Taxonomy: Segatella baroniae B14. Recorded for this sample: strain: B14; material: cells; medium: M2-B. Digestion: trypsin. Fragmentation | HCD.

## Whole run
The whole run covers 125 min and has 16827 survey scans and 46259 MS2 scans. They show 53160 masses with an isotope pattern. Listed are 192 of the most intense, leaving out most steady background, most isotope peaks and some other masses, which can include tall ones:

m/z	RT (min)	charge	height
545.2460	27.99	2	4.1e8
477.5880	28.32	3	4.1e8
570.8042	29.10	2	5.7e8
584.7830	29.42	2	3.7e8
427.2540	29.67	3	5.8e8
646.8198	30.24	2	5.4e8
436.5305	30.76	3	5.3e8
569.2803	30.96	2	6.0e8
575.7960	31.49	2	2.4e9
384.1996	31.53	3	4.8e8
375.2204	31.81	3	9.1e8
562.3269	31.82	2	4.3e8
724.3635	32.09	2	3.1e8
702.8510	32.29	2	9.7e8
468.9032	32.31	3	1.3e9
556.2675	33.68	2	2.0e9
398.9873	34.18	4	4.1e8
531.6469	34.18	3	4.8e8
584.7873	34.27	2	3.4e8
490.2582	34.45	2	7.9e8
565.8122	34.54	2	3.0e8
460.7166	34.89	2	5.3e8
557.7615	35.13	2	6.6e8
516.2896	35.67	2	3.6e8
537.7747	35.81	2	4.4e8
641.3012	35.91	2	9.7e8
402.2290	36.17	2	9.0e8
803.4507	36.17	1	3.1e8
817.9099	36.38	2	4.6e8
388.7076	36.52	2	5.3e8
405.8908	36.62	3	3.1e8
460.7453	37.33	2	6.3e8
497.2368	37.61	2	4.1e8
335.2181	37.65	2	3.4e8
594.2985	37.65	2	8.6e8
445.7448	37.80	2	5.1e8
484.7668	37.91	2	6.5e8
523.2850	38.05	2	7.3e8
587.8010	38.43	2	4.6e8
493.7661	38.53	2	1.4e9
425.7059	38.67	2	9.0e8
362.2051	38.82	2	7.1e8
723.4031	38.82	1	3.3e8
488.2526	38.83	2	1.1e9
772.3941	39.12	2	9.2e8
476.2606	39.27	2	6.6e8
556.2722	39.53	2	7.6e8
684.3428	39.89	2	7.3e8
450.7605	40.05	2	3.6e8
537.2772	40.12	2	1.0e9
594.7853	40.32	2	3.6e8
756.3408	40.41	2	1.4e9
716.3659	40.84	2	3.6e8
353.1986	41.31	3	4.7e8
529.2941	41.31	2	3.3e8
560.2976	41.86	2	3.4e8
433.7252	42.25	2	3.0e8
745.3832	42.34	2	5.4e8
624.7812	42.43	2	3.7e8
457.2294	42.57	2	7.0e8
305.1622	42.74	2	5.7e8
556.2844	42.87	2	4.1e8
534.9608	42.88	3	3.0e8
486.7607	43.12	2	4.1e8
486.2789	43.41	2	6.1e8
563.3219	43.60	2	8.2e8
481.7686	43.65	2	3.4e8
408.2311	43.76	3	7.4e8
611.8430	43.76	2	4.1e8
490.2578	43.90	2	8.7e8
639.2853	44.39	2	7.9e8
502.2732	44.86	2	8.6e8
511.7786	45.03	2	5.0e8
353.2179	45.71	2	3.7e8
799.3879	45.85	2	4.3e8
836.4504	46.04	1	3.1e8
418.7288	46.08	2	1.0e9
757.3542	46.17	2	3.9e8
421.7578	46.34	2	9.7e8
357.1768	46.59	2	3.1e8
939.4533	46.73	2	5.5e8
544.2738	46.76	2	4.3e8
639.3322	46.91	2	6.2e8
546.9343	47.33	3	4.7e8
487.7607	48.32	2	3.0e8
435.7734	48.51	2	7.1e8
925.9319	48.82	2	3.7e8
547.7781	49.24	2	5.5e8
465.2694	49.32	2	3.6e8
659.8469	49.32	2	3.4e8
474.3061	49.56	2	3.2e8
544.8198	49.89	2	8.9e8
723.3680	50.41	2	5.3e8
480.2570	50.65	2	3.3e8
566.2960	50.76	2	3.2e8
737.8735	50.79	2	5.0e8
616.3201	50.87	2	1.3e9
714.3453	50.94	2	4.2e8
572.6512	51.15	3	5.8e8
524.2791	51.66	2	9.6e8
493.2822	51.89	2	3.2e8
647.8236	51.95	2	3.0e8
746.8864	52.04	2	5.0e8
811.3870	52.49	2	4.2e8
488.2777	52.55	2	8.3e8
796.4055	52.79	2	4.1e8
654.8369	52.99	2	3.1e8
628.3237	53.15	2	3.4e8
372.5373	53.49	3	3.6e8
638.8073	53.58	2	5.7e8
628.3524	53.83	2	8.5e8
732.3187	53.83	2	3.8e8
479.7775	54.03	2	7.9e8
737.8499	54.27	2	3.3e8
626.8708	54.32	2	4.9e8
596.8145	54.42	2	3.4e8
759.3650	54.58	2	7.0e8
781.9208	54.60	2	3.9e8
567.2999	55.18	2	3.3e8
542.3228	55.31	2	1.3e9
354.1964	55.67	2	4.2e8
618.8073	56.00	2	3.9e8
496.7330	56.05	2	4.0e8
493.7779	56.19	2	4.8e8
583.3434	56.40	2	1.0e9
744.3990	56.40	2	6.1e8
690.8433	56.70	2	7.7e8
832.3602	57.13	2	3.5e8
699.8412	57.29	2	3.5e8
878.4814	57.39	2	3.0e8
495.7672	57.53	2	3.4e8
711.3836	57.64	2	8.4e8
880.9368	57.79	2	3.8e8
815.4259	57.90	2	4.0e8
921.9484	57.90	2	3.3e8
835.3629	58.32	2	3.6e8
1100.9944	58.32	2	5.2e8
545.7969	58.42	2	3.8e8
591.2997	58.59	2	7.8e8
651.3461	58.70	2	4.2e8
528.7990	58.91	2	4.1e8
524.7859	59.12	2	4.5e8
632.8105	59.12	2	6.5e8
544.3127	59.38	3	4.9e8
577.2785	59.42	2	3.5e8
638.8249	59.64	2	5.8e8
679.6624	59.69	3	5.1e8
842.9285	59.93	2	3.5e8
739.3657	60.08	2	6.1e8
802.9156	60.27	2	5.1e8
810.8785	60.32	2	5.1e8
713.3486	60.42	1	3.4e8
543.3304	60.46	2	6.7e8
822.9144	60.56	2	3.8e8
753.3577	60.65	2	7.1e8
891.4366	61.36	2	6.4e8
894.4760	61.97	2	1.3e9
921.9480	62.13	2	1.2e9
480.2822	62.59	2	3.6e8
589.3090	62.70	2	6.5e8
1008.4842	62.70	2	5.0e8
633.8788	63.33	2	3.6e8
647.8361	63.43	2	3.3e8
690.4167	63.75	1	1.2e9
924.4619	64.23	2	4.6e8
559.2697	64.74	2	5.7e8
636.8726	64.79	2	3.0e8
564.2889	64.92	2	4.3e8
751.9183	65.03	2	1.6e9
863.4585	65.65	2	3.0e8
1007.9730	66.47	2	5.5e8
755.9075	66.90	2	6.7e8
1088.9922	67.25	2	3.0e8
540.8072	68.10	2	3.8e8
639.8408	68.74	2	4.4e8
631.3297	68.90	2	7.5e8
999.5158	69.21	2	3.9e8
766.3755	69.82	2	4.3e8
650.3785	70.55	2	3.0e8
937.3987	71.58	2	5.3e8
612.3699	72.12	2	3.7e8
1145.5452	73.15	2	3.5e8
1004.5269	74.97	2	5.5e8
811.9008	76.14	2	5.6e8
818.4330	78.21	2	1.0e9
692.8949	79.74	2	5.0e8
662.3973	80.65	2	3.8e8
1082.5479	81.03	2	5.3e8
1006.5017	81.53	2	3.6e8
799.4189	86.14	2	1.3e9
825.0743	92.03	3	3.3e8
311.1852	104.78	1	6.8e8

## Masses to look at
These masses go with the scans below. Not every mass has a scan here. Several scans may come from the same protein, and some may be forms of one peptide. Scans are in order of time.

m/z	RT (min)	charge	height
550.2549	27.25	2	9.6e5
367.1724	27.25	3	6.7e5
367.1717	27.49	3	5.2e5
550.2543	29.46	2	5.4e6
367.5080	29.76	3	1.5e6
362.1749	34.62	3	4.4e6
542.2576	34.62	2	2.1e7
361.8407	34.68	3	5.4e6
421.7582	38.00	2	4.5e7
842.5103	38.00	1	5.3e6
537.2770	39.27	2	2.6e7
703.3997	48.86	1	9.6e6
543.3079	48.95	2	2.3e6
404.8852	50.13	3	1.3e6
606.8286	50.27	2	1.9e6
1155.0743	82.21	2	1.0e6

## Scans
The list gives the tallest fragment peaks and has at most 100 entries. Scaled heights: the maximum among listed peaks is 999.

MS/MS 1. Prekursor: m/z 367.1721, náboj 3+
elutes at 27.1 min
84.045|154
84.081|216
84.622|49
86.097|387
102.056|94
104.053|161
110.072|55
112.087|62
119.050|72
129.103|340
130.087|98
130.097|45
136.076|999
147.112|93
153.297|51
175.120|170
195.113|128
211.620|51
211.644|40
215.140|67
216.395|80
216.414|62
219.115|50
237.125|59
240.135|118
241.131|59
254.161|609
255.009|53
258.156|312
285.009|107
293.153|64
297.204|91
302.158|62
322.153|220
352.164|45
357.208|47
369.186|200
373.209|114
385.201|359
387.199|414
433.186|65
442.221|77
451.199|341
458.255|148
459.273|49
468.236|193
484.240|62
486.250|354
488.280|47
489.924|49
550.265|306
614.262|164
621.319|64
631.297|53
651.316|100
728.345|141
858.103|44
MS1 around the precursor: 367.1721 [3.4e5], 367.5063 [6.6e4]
Interpretation: RPMTYEM[Oxidation]R (confidence 99%)
Source protein: Putative polysaccharide biosynthesis protein (PBR_2418, D8DUL9, Segatella baroniae)
Ion assignments: immonium E-H2O = 84.045, immonium E = 102.056, immonium M = 104.053, immonium R-NH3 = 112.087, immonium Y = 136.076, y1 = 175.120, b2 = 254.161, y2-CH4SO = 258.156, y2 = 322.153, a3 = 357.208, b3 = 385.201, y3-CH4SO = 387.199, y3-H2O = 433.186, y3 = 451.199, a4 = 458.255, b4-H2O = 468.236, b4 = 486.250, y4-CH4SO = 550.265, y4 = 614.262, b5-H2O = 631.297

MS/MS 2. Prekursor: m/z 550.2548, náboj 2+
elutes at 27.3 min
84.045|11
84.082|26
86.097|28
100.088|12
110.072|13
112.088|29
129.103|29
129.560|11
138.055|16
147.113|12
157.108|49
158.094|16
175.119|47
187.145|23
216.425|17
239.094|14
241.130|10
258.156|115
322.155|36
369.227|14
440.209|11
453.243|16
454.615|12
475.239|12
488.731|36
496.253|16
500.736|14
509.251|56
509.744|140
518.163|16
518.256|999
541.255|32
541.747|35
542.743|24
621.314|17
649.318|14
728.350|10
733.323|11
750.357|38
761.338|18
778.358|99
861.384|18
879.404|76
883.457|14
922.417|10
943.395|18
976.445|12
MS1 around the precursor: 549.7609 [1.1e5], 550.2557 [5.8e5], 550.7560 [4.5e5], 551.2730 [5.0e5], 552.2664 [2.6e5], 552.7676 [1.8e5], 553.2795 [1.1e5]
Interpretation: RPMTYEM[Oxidation]R (confidence 90%)
Source protein: Putative polysaccharide biosynthesis protein (PBR_2418, D8DUL9, Segatella baroniae)
Ion assignments: immonium E-H2O = 84.045, immonium R-NH3 = 112.088, y1-H2O = 157.108, y1-NH3 = 158.094, y1 = 175.119, y2-CH4SO = 258.156, y2 = 322.155, parent-CH4SO 2+ = 518.256, parent-H2O 2+ = 541.255, parent-NH3 2+ = 541.747, b5 = 649.318, b6-NH3 = 761.338, b6 = 778.358, y7-CH4SO = 879.404, y7 = 943.395

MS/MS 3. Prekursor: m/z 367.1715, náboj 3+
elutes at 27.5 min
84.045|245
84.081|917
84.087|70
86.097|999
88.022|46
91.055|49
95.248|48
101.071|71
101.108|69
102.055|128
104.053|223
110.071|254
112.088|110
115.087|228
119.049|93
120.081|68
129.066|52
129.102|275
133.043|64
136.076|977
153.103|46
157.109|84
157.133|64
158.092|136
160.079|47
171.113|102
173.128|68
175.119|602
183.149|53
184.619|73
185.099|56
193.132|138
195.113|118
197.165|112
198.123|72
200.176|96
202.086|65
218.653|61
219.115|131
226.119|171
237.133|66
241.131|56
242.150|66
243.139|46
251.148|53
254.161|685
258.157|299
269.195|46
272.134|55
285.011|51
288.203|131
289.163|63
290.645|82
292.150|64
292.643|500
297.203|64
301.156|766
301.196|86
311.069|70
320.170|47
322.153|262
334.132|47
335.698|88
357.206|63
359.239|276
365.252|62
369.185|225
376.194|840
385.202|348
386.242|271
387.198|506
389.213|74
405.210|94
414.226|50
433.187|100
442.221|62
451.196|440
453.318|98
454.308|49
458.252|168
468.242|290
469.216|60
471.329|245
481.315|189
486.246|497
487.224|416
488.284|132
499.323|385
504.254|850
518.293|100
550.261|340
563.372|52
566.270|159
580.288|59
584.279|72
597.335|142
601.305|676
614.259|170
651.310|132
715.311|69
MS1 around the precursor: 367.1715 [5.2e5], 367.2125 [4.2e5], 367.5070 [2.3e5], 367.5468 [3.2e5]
Same precursor as scan 1 and at about the same time. Recurring here: scan 1's b2, b3, b4, y1, y2, y3 and y4.
Interpretation: RPMTYEM[Oxidation]R (confidence 99%)
Source protein: Putative polysaccharide biosynthesis protein (PBR_2418, D8DUL9, Segatella baroniae)
Ion assignments: immonium E-H2O = 84.045, immonium E = 102.055, immonium M = 104.053, immonium R-NH3 = 112.088, immonium Y = 136.076, y1-H2O = 157.109, y1-NH3 = 158.092, y1 = 175.119, b2-NH3 = 237.133, b2 = 254.161, y2-CH4SO = 258.157, y2 = 322.153, a3 = 357.206, b3 = 385.202, y3-CH4SO = 387.198, y3-H2O = 433.187, y3 = 451.196, a4 = 458.252, b4-H2O = 468.242, b4 = 486.246, y4-CH4SO = 550.261, y4 = 614.259, y5-CH4SO = 651.310, y5 = 715.311

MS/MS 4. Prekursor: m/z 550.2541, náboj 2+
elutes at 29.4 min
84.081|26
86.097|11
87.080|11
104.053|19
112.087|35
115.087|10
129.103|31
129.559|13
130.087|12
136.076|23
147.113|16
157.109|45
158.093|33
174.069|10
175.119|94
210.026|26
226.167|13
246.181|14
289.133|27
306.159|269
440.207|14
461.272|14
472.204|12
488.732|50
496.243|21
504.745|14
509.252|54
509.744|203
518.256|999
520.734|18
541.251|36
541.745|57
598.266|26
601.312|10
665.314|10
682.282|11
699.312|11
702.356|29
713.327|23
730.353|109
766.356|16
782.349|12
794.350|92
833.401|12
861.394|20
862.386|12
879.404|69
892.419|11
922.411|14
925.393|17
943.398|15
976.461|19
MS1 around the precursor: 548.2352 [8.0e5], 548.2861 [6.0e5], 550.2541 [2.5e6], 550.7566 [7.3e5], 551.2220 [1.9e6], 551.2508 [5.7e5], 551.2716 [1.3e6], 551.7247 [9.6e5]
Interpretation: RPM[Oxidation]TYEMR (confidence 99%)
Source protein: Putative polysaccharide biosynthesis protein (PBR_2418, D8DUL9, Segatella baroniae)
Ion assignments: immonium M = 104.053, immonium R-NH3 = 112.087, immonium Y = 136.076, y1-H2O = 157.109, y1-NH3 = 158.093, y1 = 175.119, a2 = 226.167, y2-NH3 = 289.133, y2 = 306.159, y7-CH4SO 2+ = 440.207, y7 2+ = 472.204, parent-CH4SO 2+ = 518.256, parent-H2O 2+ = 541.251, parent-NH3 2+ = 541.745, y4 = 598.266, b5-CH4SO = 601.312, b5 = 665.314, y5-NH3 = 682.282, y5 = 699.312, b6-CH4SO = 730.353, a6 = 766.356, y6-CH4SO = 782.349, b6 = 794.350, b7-CH4SO = 861.394, y7-CH4SO = 879.404, b7 = 925.393, y7 = 943.398

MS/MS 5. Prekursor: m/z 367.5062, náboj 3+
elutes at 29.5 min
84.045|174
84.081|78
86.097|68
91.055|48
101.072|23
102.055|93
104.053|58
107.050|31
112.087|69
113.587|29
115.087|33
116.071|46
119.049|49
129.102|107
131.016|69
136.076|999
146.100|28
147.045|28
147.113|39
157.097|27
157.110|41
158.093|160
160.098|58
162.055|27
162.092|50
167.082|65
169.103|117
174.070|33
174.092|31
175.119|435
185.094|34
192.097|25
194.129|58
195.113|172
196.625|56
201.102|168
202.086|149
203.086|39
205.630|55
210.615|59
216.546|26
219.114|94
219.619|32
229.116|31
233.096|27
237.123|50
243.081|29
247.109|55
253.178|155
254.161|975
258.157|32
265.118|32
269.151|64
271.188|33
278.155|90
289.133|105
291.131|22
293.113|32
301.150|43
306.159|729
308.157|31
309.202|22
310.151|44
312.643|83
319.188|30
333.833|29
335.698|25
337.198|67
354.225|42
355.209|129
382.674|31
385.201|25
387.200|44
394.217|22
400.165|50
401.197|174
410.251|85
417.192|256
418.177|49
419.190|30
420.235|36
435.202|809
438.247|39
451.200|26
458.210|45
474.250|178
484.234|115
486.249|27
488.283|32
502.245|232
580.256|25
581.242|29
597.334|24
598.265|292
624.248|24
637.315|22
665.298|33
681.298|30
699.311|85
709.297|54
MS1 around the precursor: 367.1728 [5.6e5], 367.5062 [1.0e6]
Interpretation: RPM[Oxidation]TYEMR picked at isotope +1 (confidence 98%)
Source protein: Putative polysaccharide biosynthesis protein (PBR_2418, D8DUL9, Segatella baroniae)
Ion assignments: immonium E-H2O = 84.045, immonium E = 102.055, immonium M = 104.053, immonium R-NH3 = 112.087, immonium Y = 136.076, y1-H2O = 157.110, y1-NH3 = 158.093, y1 = 175.119, b3-H2O 2+ = 192.097, b3 2+ = 201.102, internal TY-CO = 237.123, internal TY-H2O = 247.109, b2 = 254.161, internal TY = 265.118, y2-NH3 = 289.133, internal YE = 293.113, y2 = 306.159, b3-CH4SO = 337.198, b3 = 401.197, y3-H2O = 417.192, y3-NH3 = 418.177, y3 = 435.202, b4-CH4SO = 438.247, a4 = 474.250, b4-H2O = 484.234, b4 = 502.245, y4-H2O = 580.256, y4-NH3 = 581.242, y4 = 598.265, y5-H2O = 681.298, y5 = 699.311

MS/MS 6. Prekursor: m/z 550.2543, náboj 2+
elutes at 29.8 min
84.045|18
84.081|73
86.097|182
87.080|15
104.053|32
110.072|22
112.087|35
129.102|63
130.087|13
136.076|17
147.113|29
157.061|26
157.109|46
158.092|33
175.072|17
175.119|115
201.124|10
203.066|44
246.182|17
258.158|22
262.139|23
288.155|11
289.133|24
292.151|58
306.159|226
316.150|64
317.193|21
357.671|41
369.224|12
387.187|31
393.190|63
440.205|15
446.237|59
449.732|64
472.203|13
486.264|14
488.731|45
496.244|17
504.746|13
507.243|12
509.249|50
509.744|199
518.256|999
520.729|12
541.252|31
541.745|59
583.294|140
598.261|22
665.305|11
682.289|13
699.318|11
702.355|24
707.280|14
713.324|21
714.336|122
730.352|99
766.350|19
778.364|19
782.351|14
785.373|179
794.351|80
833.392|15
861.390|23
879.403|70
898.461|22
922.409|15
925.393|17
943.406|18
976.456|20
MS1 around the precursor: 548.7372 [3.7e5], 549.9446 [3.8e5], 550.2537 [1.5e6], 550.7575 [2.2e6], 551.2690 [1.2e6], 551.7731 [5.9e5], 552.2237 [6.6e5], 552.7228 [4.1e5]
Same precursor as scan 4 and at about the same time. The peaks in common include that scan's b6, b7, y1, y2, y4, y5, y7 and y7 2+.
Interpretation: RPM[Oxidation]TYEMR (confidence 99%)
Source protein: Putative polysaccharide biosynthesis protein (PBR_2418, D8DUL9, Segatella baroniae)
Ion assignments: immonium E-H2O = 84.045, immonium M = 104.053, immonium R-NH3 = 112.087, immonium Y = 136.076, y1-H2O = 157.109, y1-NH3 = 158.092, y1 = 175.119, y2-NH3 = 289.133, y2 = 306.159, y7-CH4SO 2+ = 440.205, y7 2+ = 472.203, parent-CH4SO 2+ = 518.256, parent-H2O 2+ = 541.252, parent-NH3 2+ = 541.745, y4 = 598.261, b5 = 665.305, y5-NH3 = 682.289, y5 = 699.318, b6-CH4SO = 730.352, a6 = 766.350, y6-CH4SO = 782.351, b6 = 794.351, b7-CH4SO = 861.390, y7-CH4SO = 879.403, b7 = 925.393, y7 = 943.406

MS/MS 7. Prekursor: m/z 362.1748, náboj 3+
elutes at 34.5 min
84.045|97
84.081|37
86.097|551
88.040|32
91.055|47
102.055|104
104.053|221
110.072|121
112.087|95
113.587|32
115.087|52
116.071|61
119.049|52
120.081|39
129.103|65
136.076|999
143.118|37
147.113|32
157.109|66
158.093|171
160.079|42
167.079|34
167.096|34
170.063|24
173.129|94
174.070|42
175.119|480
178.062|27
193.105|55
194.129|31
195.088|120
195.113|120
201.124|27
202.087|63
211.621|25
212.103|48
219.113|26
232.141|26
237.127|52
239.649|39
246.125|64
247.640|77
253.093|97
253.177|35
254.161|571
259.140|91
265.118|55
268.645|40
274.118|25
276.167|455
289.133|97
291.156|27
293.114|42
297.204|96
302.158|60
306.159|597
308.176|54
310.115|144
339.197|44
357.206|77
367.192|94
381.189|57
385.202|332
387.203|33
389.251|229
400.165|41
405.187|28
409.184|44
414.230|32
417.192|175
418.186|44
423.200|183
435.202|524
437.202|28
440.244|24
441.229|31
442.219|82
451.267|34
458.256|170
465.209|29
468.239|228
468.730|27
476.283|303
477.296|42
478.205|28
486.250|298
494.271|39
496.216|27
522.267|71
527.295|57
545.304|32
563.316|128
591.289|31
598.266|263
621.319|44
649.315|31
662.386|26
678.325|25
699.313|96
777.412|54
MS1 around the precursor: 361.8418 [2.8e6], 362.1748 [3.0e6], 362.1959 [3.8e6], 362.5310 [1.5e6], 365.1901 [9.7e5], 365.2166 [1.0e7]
Interpretation: RPMTYEMR picked at isotope +1 (confidence 99%)
Source protein: Putative polysaccharide biosynthesis protein (PBR_2418, D8DUL9, Segatella baroniae)
Ion assignments: immonium E-H2O = 84.045, immonium E = 102.055, immonium M = 104.053, immonium R-NH3 = 112.087, immonium Y = 136.076, y1-H2O = 157.109, y1-NH3 = 158.093, y1 = 175.119, b3 2+ = 193.105, b2 = 254.161, internal TY = 265.118, y2-NH3 = 289.133, internal YE = 293.114, y2 = 306.159, a3 = 357.206, b3-H2O = 367.192, b3 = 385.202, y3-H2O = 417.192, y3 = 435.202, a4 = 458.256, b4-H2O = 468.239, b4 = 486.250, y4 = 598.266, a5 = 621.319, b5 = 649.315, y5 = 699.313

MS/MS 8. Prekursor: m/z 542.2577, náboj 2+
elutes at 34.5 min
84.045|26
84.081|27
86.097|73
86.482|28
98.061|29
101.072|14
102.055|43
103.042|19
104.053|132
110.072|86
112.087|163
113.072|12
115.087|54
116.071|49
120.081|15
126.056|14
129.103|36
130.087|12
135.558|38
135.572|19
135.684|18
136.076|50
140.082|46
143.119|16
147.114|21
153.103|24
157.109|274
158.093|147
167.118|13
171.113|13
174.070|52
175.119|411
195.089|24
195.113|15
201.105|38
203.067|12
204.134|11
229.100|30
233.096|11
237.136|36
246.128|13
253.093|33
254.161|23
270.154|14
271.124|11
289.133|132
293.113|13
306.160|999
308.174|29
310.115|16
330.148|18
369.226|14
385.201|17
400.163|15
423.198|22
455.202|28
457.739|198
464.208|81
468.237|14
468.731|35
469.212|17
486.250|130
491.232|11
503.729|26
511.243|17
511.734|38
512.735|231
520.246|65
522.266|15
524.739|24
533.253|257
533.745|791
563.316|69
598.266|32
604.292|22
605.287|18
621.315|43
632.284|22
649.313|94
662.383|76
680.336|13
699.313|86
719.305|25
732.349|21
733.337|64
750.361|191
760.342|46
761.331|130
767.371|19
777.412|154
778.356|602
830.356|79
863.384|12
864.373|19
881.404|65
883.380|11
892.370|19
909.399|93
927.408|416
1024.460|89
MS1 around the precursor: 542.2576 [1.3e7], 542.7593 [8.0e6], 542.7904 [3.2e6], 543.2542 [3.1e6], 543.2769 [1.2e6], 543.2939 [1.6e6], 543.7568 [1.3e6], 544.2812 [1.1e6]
Against scan 3, this peptide measures about 15.99 Da lighter. Shared peaks include that scan's b2, b3, b4 and y1. Shifted by that mass: scan 3's y2 to 306.160, y4 to 598.266, y5 to 699.313.
Interpretation: RPMTYEMR (confidence 99%)
Source protein: Putative polysaccharide biosynthesis protein (PBR_2418, D8DUL9, Segatella baroniae)
Ion assignments: immonium E-H2O = 84.045, immonium E = 102.055, immonium M = 104.053, immonium R-NH3 = 112.087, immonium Y = 136.076, y1-H2O = 157.109, y1-NH3 = 158.093, y1 = 175.119, internal PM-CO = 201.105, internal PM = 229.100, internal MT = 233.096, b2-NH3 = 237.136, b2 = 254.161, y2-NH3 = 289.133, internal YE = 293.113, y2 = 306.160, internal PMT = 330.148, b3 = 385.201, b7 2+ = 455.202, y7 2+ = 464.208, b4-H2O = 468.237, b4 = 486.250, parent-H2O 2+ = 533.253, parent-NH3 2+ = 533.745, y4 = 598.266, a5 = 621.315, b5-NH3 = 632.284, b5 = 649.313, y5 = 699.313, a6 = 750.361, b6-H2O = 760.342, b6-NH3 = 761.331, b6 = 778.356, y6 = 830.356, a7 = 881.404, b7-NH3 = 892.370, b7 = 909.399, y7 = 927.408
Probably co-isolated: LGHDVSSITR, 2+, precursor 542.79. Ions: b2 = 171.113, b3 = 308.174, b4 = 423.198, b5 = 522.266, y5 = 563.316, y6 = 662.383, y7 = 777.412

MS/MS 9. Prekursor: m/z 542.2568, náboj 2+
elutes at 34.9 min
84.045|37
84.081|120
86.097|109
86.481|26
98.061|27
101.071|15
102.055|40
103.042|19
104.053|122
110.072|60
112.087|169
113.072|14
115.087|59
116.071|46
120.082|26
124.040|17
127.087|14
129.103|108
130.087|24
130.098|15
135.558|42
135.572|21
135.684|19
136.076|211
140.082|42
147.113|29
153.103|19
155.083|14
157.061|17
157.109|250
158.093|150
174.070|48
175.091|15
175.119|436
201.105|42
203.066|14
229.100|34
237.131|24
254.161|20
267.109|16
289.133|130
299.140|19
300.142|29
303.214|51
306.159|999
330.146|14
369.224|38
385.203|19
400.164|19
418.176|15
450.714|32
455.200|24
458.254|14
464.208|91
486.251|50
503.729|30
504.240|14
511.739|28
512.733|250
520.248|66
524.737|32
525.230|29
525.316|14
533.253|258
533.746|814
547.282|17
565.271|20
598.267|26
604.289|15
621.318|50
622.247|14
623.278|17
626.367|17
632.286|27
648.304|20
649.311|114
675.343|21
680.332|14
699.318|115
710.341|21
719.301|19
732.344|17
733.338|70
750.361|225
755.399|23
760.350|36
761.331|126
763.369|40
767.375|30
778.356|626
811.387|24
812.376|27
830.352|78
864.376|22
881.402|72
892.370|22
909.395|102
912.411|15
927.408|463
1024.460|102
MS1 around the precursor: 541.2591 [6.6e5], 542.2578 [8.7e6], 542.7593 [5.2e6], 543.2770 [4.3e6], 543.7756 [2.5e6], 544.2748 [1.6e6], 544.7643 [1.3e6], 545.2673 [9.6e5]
The same precursor as scan 8 and at about the same time. The peaks in common include that scan's b7 2+, y1, y2, y4, y5, y6, y7 and y7 2+.
Interpretation: RPMTYEMR (confidence 99%)
Source protein: Putative polysaccharide biosynthesis protein (PBR_2418, D8DUL9, Segatella baroniae)
Ion assignments: immonium E-H2O = 84.045, immonium E = 102.055, immonium M = 104.053, immonium R-NH3 = 112.087, immonium Y = 136.076, y1-H2O = 157.109, y1-NH3 = 158.093, y1 = 175.119, internal PM-CO = 201.105, internal PM = 229.100, b2-NH3 = 237.131, b2 = 254.161, y2-NH3 = 289.133, y2 = 306.159, internal PMT = 330.146, b3 = 385.203, y3-NH3 = 418.176, b7 2+ = 455.200, a4 = 458.254, y7 2+ = 464.208, b4 = 486.251, parent-H2O 2+ = 533.253, parent-NH3 2+ = 533.746, y4 = 598.267, a5 = 621.318, b5-NH3 = 632.286, b5 = 649.311, y5 = 699.318, a6 = 750.361, b6-H2O = 760.350, b6-NH3 = 761.331, b6 = 778.356, y6 = 830.352, a7 = 881.402, b7-NH3 = 892.370, b7 = 909.395, y7 = 927.408

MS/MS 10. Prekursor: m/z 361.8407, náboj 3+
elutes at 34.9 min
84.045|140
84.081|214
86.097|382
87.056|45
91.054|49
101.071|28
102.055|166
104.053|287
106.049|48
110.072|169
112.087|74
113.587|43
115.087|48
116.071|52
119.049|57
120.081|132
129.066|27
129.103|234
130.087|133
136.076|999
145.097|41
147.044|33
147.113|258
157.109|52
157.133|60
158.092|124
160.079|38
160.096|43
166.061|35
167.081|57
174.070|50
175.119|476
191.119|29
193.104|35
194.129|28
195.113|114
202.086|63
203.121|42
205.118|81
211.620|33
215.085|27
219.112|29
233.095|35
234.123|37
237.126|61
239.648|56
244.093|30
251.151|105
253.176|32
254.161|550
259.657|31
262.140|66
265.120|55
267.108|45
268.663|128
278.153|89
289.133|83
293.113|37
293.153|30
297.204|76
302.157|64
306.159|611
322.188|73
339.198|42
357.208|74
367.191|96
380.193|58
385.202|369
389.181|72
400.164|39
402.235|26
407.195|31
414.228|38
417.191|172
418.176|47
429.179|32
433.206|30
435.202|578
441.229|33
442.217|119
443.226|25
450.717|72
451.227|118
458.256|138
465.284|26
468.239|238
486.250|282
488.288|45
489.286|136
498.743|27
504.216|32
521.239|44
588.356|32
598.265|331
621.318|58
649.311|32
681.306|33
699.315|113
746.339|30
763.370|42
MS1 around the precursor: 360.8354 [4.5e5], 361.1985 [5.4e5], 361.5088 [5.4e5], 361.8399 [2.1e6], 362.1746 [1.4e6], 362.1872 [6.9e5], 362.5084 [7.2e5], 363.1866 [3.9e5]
Same neutral mass as scan 8, at another charge and at about the same time. Shared peaks include that scan's b2, b3, b4, b5, y1, y2, y4 and y5.
Interpretation: RPMTYEMR (confidence 99%)
Source protein: Putative polysaccharide biosynthesis protein (PBR_2418, D8DUL9, Segatella baroniae)
Ion assignments: immonium E-H2O = 84.045, immonium E = 102.055, immonium M = 104.053, immonium R-NH3 = 112.087, immonium Y = 136.076, y1-H2O = 157.109, y1-NH3 = 158.092, y1 = 175.119, b3 2+ = 193.104, internal MT-H2O = 215.085, internal MT = 233.095, b2 = 254.161, internal TY = 265.120, y2-NH3 = 289.133, internal YE = 293.113, y2 = 306.159, a3 = 357.208, b3-H2O = 367.191, b3 = 385.202, y3-H2O = 417.191, y3-NH3 = 418.176, y3 = 435.202, a4 = 458.256, b4-H2O = 468.239, b4 = 486.250, y4 = 598.265, a5 = 621.318, b5 = 649.311, y5-H2O = 681.306, y5 = 699.315
Probably co-isolated: ALHEINEMK, 3+, precursor 362.19. Ions: y1 = 147.113, y2 = 278.153, b3 = 322.188, y3 = 407.195, b4 = 451.227, y4 = 521.239, y6 = 763.370

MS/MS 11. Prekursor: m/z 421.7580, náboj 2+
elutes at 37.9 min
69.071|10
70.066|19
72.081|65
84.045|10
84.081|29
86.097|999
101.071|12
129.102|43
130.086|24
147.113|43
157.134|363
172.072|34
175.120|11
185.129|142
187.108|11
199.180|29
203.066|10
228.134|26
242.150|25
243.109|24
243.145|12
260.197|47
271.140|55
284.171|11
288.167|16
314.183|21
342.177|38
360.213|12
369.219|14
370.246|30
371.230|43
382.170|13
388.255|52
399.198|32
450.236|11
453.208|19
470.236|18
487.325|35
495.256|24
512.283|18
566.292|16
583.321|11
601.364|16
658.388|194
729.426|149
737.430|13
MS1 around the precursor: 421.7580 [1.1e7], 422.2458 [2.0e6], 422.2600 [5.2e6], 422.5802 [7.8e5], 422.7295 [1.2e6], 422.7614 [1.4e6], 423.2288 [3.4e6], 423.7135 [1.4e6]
Interpretation: LAGNVQLK (confidence 99%)
Source protein: Putative polysaccharide biosynthesis protein (PBR_2418, D8DUL9, Segatella baroniae)
Ion assignments: immonium V = 72.081, immonium Q-NH3 = 84.045, immonium K-NH3 = 84.081, immonium L/I = 86.097, immonium Q = 101.071, y1-H2O = 129.102, y1-NH3 = 130.086, y1 = 147.113, a2 = 157.134, internal GN = 172.072, b2 = 185.129, internal VQ = 228.134, b3 = 242.150, internal AGN = 243.109, y2 = 260.197, internal GNV = 271.140, internal NVQ = 342.177, y3-H2O = 370.246, y3-NH3 = 371.230, y3 = 388.255, internal GNVQ = 399.198, y4 = 487.325, b6-NH3 = 566.292, b6 = 583.321, y5 = 601.364, y6 = 658.388, y7 = 729.426

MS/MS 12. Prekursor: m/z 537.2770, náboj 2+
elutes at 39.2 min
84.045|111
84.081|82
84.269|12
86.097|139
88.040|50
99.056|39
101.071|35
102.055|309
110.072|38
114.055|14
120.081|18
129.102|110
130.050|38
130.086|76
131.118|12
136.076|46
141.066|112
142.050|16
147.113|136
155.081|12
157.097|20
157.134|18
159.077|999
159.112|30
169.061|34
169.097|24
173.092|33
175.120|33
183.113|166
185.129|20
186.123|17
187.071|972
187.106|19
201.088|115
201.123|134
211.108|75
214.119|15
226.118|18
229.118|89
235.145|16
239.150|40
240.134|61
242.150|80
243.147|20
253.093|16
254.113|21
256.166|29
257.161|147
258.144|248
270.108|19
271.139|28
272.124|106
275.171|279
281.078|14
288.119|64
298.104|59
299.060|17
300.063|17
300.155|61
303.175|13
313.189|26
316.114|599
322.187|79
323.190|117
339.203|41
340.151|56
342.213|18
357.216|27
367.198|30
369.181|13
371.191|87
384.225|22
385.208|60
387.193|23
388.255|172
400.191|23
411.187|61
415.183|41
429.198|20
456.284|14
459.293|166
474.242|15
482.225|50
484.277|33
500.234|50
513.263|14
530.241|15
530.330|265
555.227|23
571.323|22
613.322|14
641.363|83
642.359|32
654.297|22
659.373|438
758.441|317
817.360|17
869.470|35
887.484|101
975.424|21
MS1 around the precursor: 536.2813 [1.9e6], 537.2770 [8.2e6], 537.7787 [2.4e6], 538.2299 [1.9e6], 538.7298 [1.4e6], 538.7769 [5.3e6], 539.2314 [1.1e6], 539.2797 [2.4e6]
Interpretation: DAEVEAAIQK (confidence 99%)
Source protein: Putative polysaccharide biosynthesis protein (PBR_2418, D8DUL9, Segatella baroniae)
Ion assignments: immonium E-H2O = 84.045, immonium K-NH3 = 84.081, immonium L/I = 86.097, a1 = 88.040, immonium Q = 101.071, immonium E = 102.055, y1-H2O = 129.102, y1-NH3 = 130.086, y1 = 147.113, internal AI-CO = 157.134, a2 = 159.077, b2-H2O = 169.061, internal AE-CO = 173.092, internal AI = 185.129, b2 = 187.071, internal AE = 201.088, internal EV-CO = 201.123, internal EV-H2O = 211.108, internal EV = 229.118, internal IQ = 242.150, internal EAA-H2O = 254.113, internal AAI = 256.166, y2-H2O = 257.161, y2-NH3 = 258.144, internal EAA = 272.124, y2 = 275.171, a3 = 288.119, b3-H2O = 298.104, internal AEV = 300.155, internal AIQ = 313.189, b3 = 316.114, internal VEAA = 371.191, internal AAIQ = 384.225, internal EAAI = 385.208, y3 = 388.255, b4 = 415.183, internal AEVE = 429.198, y4 = 459.293, y5 = 530.330, y6-H2O = 641.363, y6 = 659.373, y7 = 758.441, y8-H2O = 869.470, y8 = 887.484

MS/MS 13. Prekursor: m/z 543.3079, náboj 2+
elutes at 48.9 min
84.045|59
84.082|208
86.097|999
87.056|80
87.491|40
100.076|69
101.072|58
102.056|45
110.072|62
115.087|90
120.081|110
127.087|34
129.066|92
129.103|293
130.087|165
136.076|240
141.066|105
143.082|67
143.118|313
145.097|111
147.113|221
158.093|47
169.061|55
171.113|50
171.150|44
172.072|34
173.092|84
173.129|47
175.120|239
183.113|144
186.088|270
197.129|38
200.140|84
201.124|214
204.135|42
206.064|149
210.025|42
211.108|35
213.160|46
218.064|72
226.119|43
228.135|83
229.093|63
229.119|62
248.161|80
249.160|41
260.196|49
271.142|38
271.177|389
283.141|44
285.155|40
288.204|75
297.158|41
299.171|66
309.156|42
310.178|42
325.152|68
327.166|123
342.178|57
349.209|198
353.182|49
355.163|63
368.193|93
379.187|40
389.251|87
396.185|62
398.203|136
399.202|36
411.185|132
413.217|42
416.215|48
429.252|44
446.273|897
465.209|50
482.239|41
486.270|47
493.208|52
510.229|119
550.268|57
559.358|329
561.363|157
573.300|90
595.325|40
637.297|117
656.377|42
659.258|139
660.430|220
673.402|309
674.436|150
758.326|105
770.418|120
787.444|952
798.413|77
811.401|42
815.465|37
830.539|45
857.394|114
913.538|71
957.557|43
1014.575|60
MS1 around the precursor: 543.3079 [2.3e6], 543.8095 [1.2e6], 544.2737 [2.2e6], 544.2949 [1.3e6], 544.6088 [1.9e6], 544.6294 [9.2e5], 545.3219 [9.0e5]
Interpretation: AGGINNLGTLR (confidence 50%) / AGGINNIGTLR (confidence 50%)
Source protein: Putative polysaccharide biosynthesis protein (PBR_2418, D8DUL9, Segatella baroniae)
Ion assignments for the leading candidate: immonium L/I = 86.097, immonium N = 87.056, a2 = 101.072, b2 = 129.066, internal GI-CO = 143.118, a3 = 158.093, internal GI = 171.113, y1 = 175.120, b3 = 186.088, internal IN-CO = 200.140, internal IN = 228.135, internal NN = 229.093, y2-NH3 = 271.177, internal GIN = 285.155, y2 = 288.204, b4 = 299.171, internal INN = 342.178, y3 = 389.251, b5-NH3 = 396.185, internal GINN = 399.202, b5 = 413.217, y4-NH3 = 429.252, y4 = 446.273, b6-NH3 = 510.229, y5 = 559.358, y6-NH3 = 656.377, y6 = 673.402, y7-NH3 = 770.418, y7 = 787.444, b9 = 798.413, y9 = 957.557, y10 = 1014.575

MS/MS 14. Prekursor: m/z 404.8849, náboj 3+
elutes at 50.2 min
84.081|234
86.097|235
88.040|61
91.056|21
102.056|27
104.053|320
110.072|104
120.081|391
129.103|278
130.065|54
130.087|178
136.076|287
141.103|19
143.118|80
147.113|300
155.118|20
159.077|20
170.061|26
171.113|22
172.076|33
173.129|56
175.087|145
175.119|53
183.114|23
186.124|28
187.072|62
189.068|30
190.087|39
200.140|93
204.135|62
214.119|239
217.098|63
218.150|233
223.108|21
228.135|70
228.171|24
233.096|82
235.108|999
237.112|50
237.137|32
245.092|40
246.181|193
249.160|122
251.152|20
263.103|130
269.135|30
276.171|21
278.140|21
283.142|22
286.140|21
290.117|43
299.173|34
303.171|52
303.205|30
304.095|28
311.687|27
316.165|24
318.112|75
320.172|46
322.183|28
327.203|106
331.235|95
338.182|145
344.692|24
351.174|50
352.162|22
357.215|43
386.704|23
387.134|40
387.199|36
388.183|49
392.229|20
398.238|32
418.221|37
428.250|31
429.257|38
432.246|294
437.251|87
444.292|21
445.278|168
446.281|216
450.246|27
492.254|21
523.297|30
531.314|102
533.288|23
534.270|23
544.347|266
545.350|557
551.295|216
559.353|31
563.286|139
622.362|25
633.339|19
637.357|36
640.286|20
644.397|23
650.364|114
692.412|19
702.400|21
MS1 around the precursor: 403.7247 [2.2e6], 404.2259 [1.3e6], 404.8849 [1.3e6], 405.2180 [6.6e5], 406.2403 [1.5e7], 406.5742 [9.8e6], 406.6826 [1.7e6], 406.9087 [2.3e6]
Interpretation: SIHVNVMGEVK (confidence 99%)
Source protein: Putative polysaccharide biosynthesis protein (PBR_2418, D8DUL9, Segatella baroniae)
Ion assignments: immonium K-NH3 = 84.081, immonium L/I = 86.097, immonium E = 102.056, immonium M = 104.053, immonium H = 110.072, y1-H2O = 129.103, y1-NH3 = 130.087, y1 = 147.113, a2 = 173.129, b2-H2O = 183.114, y2-H2O = 228.171, y2 = 246.181, internal GEV = 286.140, internal MGE = 318.112, b3-H2O = 320.172, b3 = 338.182, y3-H2O = 357.215, y4 = 432.246, b4 = 437.251, internal HVNV = 450.246, a5 = 523.297, b5-H2O = 533.288, b5-NH3 = 534.270, b5 = 551.295, y5 = 563.286, b6-NH3 = 633.339, b6 = 650.364

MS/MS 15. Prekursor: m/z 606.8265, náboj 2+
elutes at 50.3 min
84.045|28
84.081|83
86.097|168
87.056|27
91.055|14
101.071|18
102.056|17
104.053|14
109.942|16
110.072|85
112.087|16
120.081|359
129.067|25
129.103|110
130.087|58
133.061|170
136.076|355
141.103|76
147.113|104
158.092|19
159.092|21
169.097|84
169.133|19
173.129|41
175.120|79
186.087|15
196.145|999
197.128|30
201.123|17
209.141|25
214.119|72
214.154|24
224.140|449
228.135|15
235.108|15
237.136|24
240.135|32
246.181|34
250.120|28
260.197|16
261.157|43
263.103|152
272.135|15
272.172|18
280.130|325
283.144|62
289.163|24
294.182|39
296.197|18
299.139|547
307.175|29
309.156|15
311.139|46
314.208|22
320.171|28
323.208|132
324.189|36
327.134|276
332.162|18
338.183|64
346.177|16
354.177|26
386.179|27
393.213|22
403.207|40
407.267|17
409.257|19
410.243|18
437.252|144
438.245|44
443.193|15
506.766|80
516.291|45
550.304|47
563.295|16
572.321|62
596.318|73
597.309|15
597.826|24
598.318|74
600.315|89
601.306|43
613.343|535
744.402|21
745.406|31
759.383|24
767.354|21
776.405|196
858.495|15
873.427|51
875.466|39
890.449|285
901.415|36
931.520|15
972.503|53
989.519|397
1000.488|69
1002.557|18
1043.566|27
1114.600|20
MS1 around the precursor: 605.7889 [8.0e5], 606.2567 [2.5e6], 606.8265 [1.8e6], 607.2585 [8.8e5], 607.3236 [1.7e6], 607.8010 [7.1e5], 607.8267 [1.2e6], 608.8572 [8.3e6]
Same neutral mass as scan 14, in a different charge state and at about the same time. Recurring here: scan 14's b3, b4, y1 and y2.
Interpretation: SIHVNVMGEVK (confidence 90%)
Source protein: Putative polysaccharide biosynthesis protein (PBR_2418, D8DUL9, Segatella baroniae)
Ion assignments: immonium E-H2O = 84.045, immonium K-NH3 = 84.081, immonium L/I = 86.097, immonium N = 87.056, immonium E = 102.056, immonium M = 104.053, immonium H = 110.072, y1-H2O = 129.103, y1-NH3 = 130.087, y1 = 147.113, a2 = 173.129, b2 = 201.123, y2 = 246.181, b3-H2O = 320.171, b3 = 338.183, a4 = 409.257, b4 = 437.252, y9 2+ = 506.766, parent-H2O 2+ = 597.826, parent-NH3 2+ = 598.318, y7 = 776.405, y8 = 875.466

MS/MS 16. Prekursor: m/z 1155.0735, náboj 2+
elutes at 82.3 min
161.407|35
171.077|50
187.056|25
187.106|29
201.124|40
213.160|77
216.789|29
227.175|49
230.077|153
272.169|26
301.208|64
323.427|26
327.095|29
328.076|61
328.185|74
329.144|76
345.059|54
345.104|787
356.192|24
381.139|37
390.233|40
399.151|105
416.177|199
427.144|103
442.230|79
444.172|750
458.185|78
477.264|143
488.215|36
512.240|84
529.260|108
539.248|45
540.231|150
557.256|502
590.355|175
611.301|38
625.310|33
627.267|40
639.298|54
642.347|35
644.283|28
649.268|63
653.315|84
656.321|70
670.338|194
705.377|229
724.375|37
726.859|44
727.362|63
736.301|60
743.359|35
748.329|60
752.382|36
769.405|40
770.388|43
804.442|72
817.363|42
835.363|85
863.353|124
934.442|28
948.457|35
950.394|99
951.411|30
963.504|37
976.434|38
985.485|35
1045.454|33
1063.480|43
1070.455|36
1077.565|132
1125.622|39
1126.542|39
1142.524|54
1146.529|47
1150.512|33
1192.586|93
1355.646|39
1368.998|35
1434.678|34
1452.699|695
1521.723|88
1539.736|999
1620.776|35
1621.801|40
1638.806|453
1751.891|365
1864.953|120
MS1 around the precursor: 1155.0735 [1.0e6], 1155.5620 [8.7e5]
Interpretation: DNDVIIVSPYDC[Carbamidomethyl]LVDISGSVK picked at isotope +1 (confidence 95%)
Source protein: Putative polysaccharide biosynthesis protein (PBR_2418, D8DUL9, Segatella baroniae)
Ion assignments: internal VS = 187.106, internal IS = 201.124, internal VI = 213.160, internal II = 227.175, b2 = 230.077, b3-H2O = 327.095, b3-NH3 = 328.076, internal DVI = 328.185, internal NDV = 329.144, b3 = 345.104, y4 = 390.233, a4 = 416.177, b4-NH3 = 427.144, internal NDVI = 442.230, b4 = 444.172, y5 = 477.264, internal DC[Carbamidomethyl]LV = 488.215, a5 = 529.260, b5-H2O = 539.248, b5-NH3 = 540.231, b5 = 557.256, y6 = 590.355, a6 = 642.347, internal PYDC[Carbamidomethyl]L = 649.268, b6-NH3 = 653.315, b6 = 670.338, y7 = 705.377, y13 2+ = 726.859, y13 2+ isotope = 727.362, internal PYDC[Carbamidomethyl]LV = 748.329, b7-NH3 = 752.382, b7 = 769.405, y8 = 804.442, y10 = 1077.565, y11 = 1192.586, y12 = 1355.646, y13-H2O = 1434.678, y13 = 1452.699, y14-H2O = 1521.723, y14 = 1539.736, y15-H2O = 1620.776, y15-NH3 = 1621.801, y15 = 1638.806, y16 = 1751.891, y17 = 1864.953

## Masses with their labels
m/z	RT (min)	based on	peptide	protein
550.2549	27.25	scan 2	RPMTYEM[Oxidation]R	Putative polysaccharide biosynthesis protein (D8DUL9)
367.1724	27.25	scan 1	RPMTYEM[Oxidation]R	Putative polysaccharide biosynthesis protein (D8DUL9)
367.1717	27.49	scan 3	RPMTYEM[Oxidation]R	Putative polysaccharide biosynthesis protein (D8DUL9)
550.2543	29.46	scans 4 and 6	RPM[Oxidation]TYEMR	Putative polysaccharide biosynthesis protein (D8DUL9)
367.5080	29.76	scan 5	RPM[Oxidation]TYEMR picked at isotope +1	Putative polysaccharide biosynthesis protein (D8DUL9)
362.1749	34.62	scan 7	RPMTYEMR picked at isotope +1	Putative polysaccharide biosynthesis protein (D8DUL9)
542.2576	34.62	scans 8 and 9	RPMTYEMR	Putative polysaccharide biosynthesis protein (D8DUL9)
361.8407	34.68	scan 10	RPMTYEMR	Putative polysaccharide biosynthesis protein (D8DUL9)
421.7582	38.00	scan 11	LAGNVQLK	Putative polysaccharide biosynthesis protein (D8DUL9)
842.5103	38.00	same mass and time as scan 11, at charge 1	LAGNVQLK	Putative polysaccharide biosynthesis protein (D8DUL9)
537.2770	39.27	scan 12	DAEVEAAIQK	Putative polysaccharide biosynthesis protein (D8DUL9)
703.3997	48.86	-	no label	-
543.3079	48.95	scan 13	AGGINNLGTLR (I or L uncertain)	Putative polysaccharide biosynthesis protein (D8DUL9)
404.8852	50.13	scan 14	SIHVNVMGEVK	Putative polysaccharide biosynthesis protein (D8DUL9)
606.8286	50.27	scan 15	SIHVNVMGEVK	Putative polysaccharide biosynthesis protein (D8DUL9)
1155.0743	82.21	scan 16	DNDVIIVSPYDC[Carbamidomethyl]LVDISGSVK picked at isotope +1	Putative polysaccharide biosynthesis protein (D8DUL9)

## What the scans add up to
- Scans 1, 2, 3, 4, 5, 6, 7, 8, 9, 10, 11, 12, 13, 14, 15 and 16: 6 peptides of Putative polysaccharide biosynthesis protein (PBR_2418, D8DUL9, Segatella baroniae). These scans cover residues 126-135, 244-254, 274-284 and 309-345 of its 817 residues.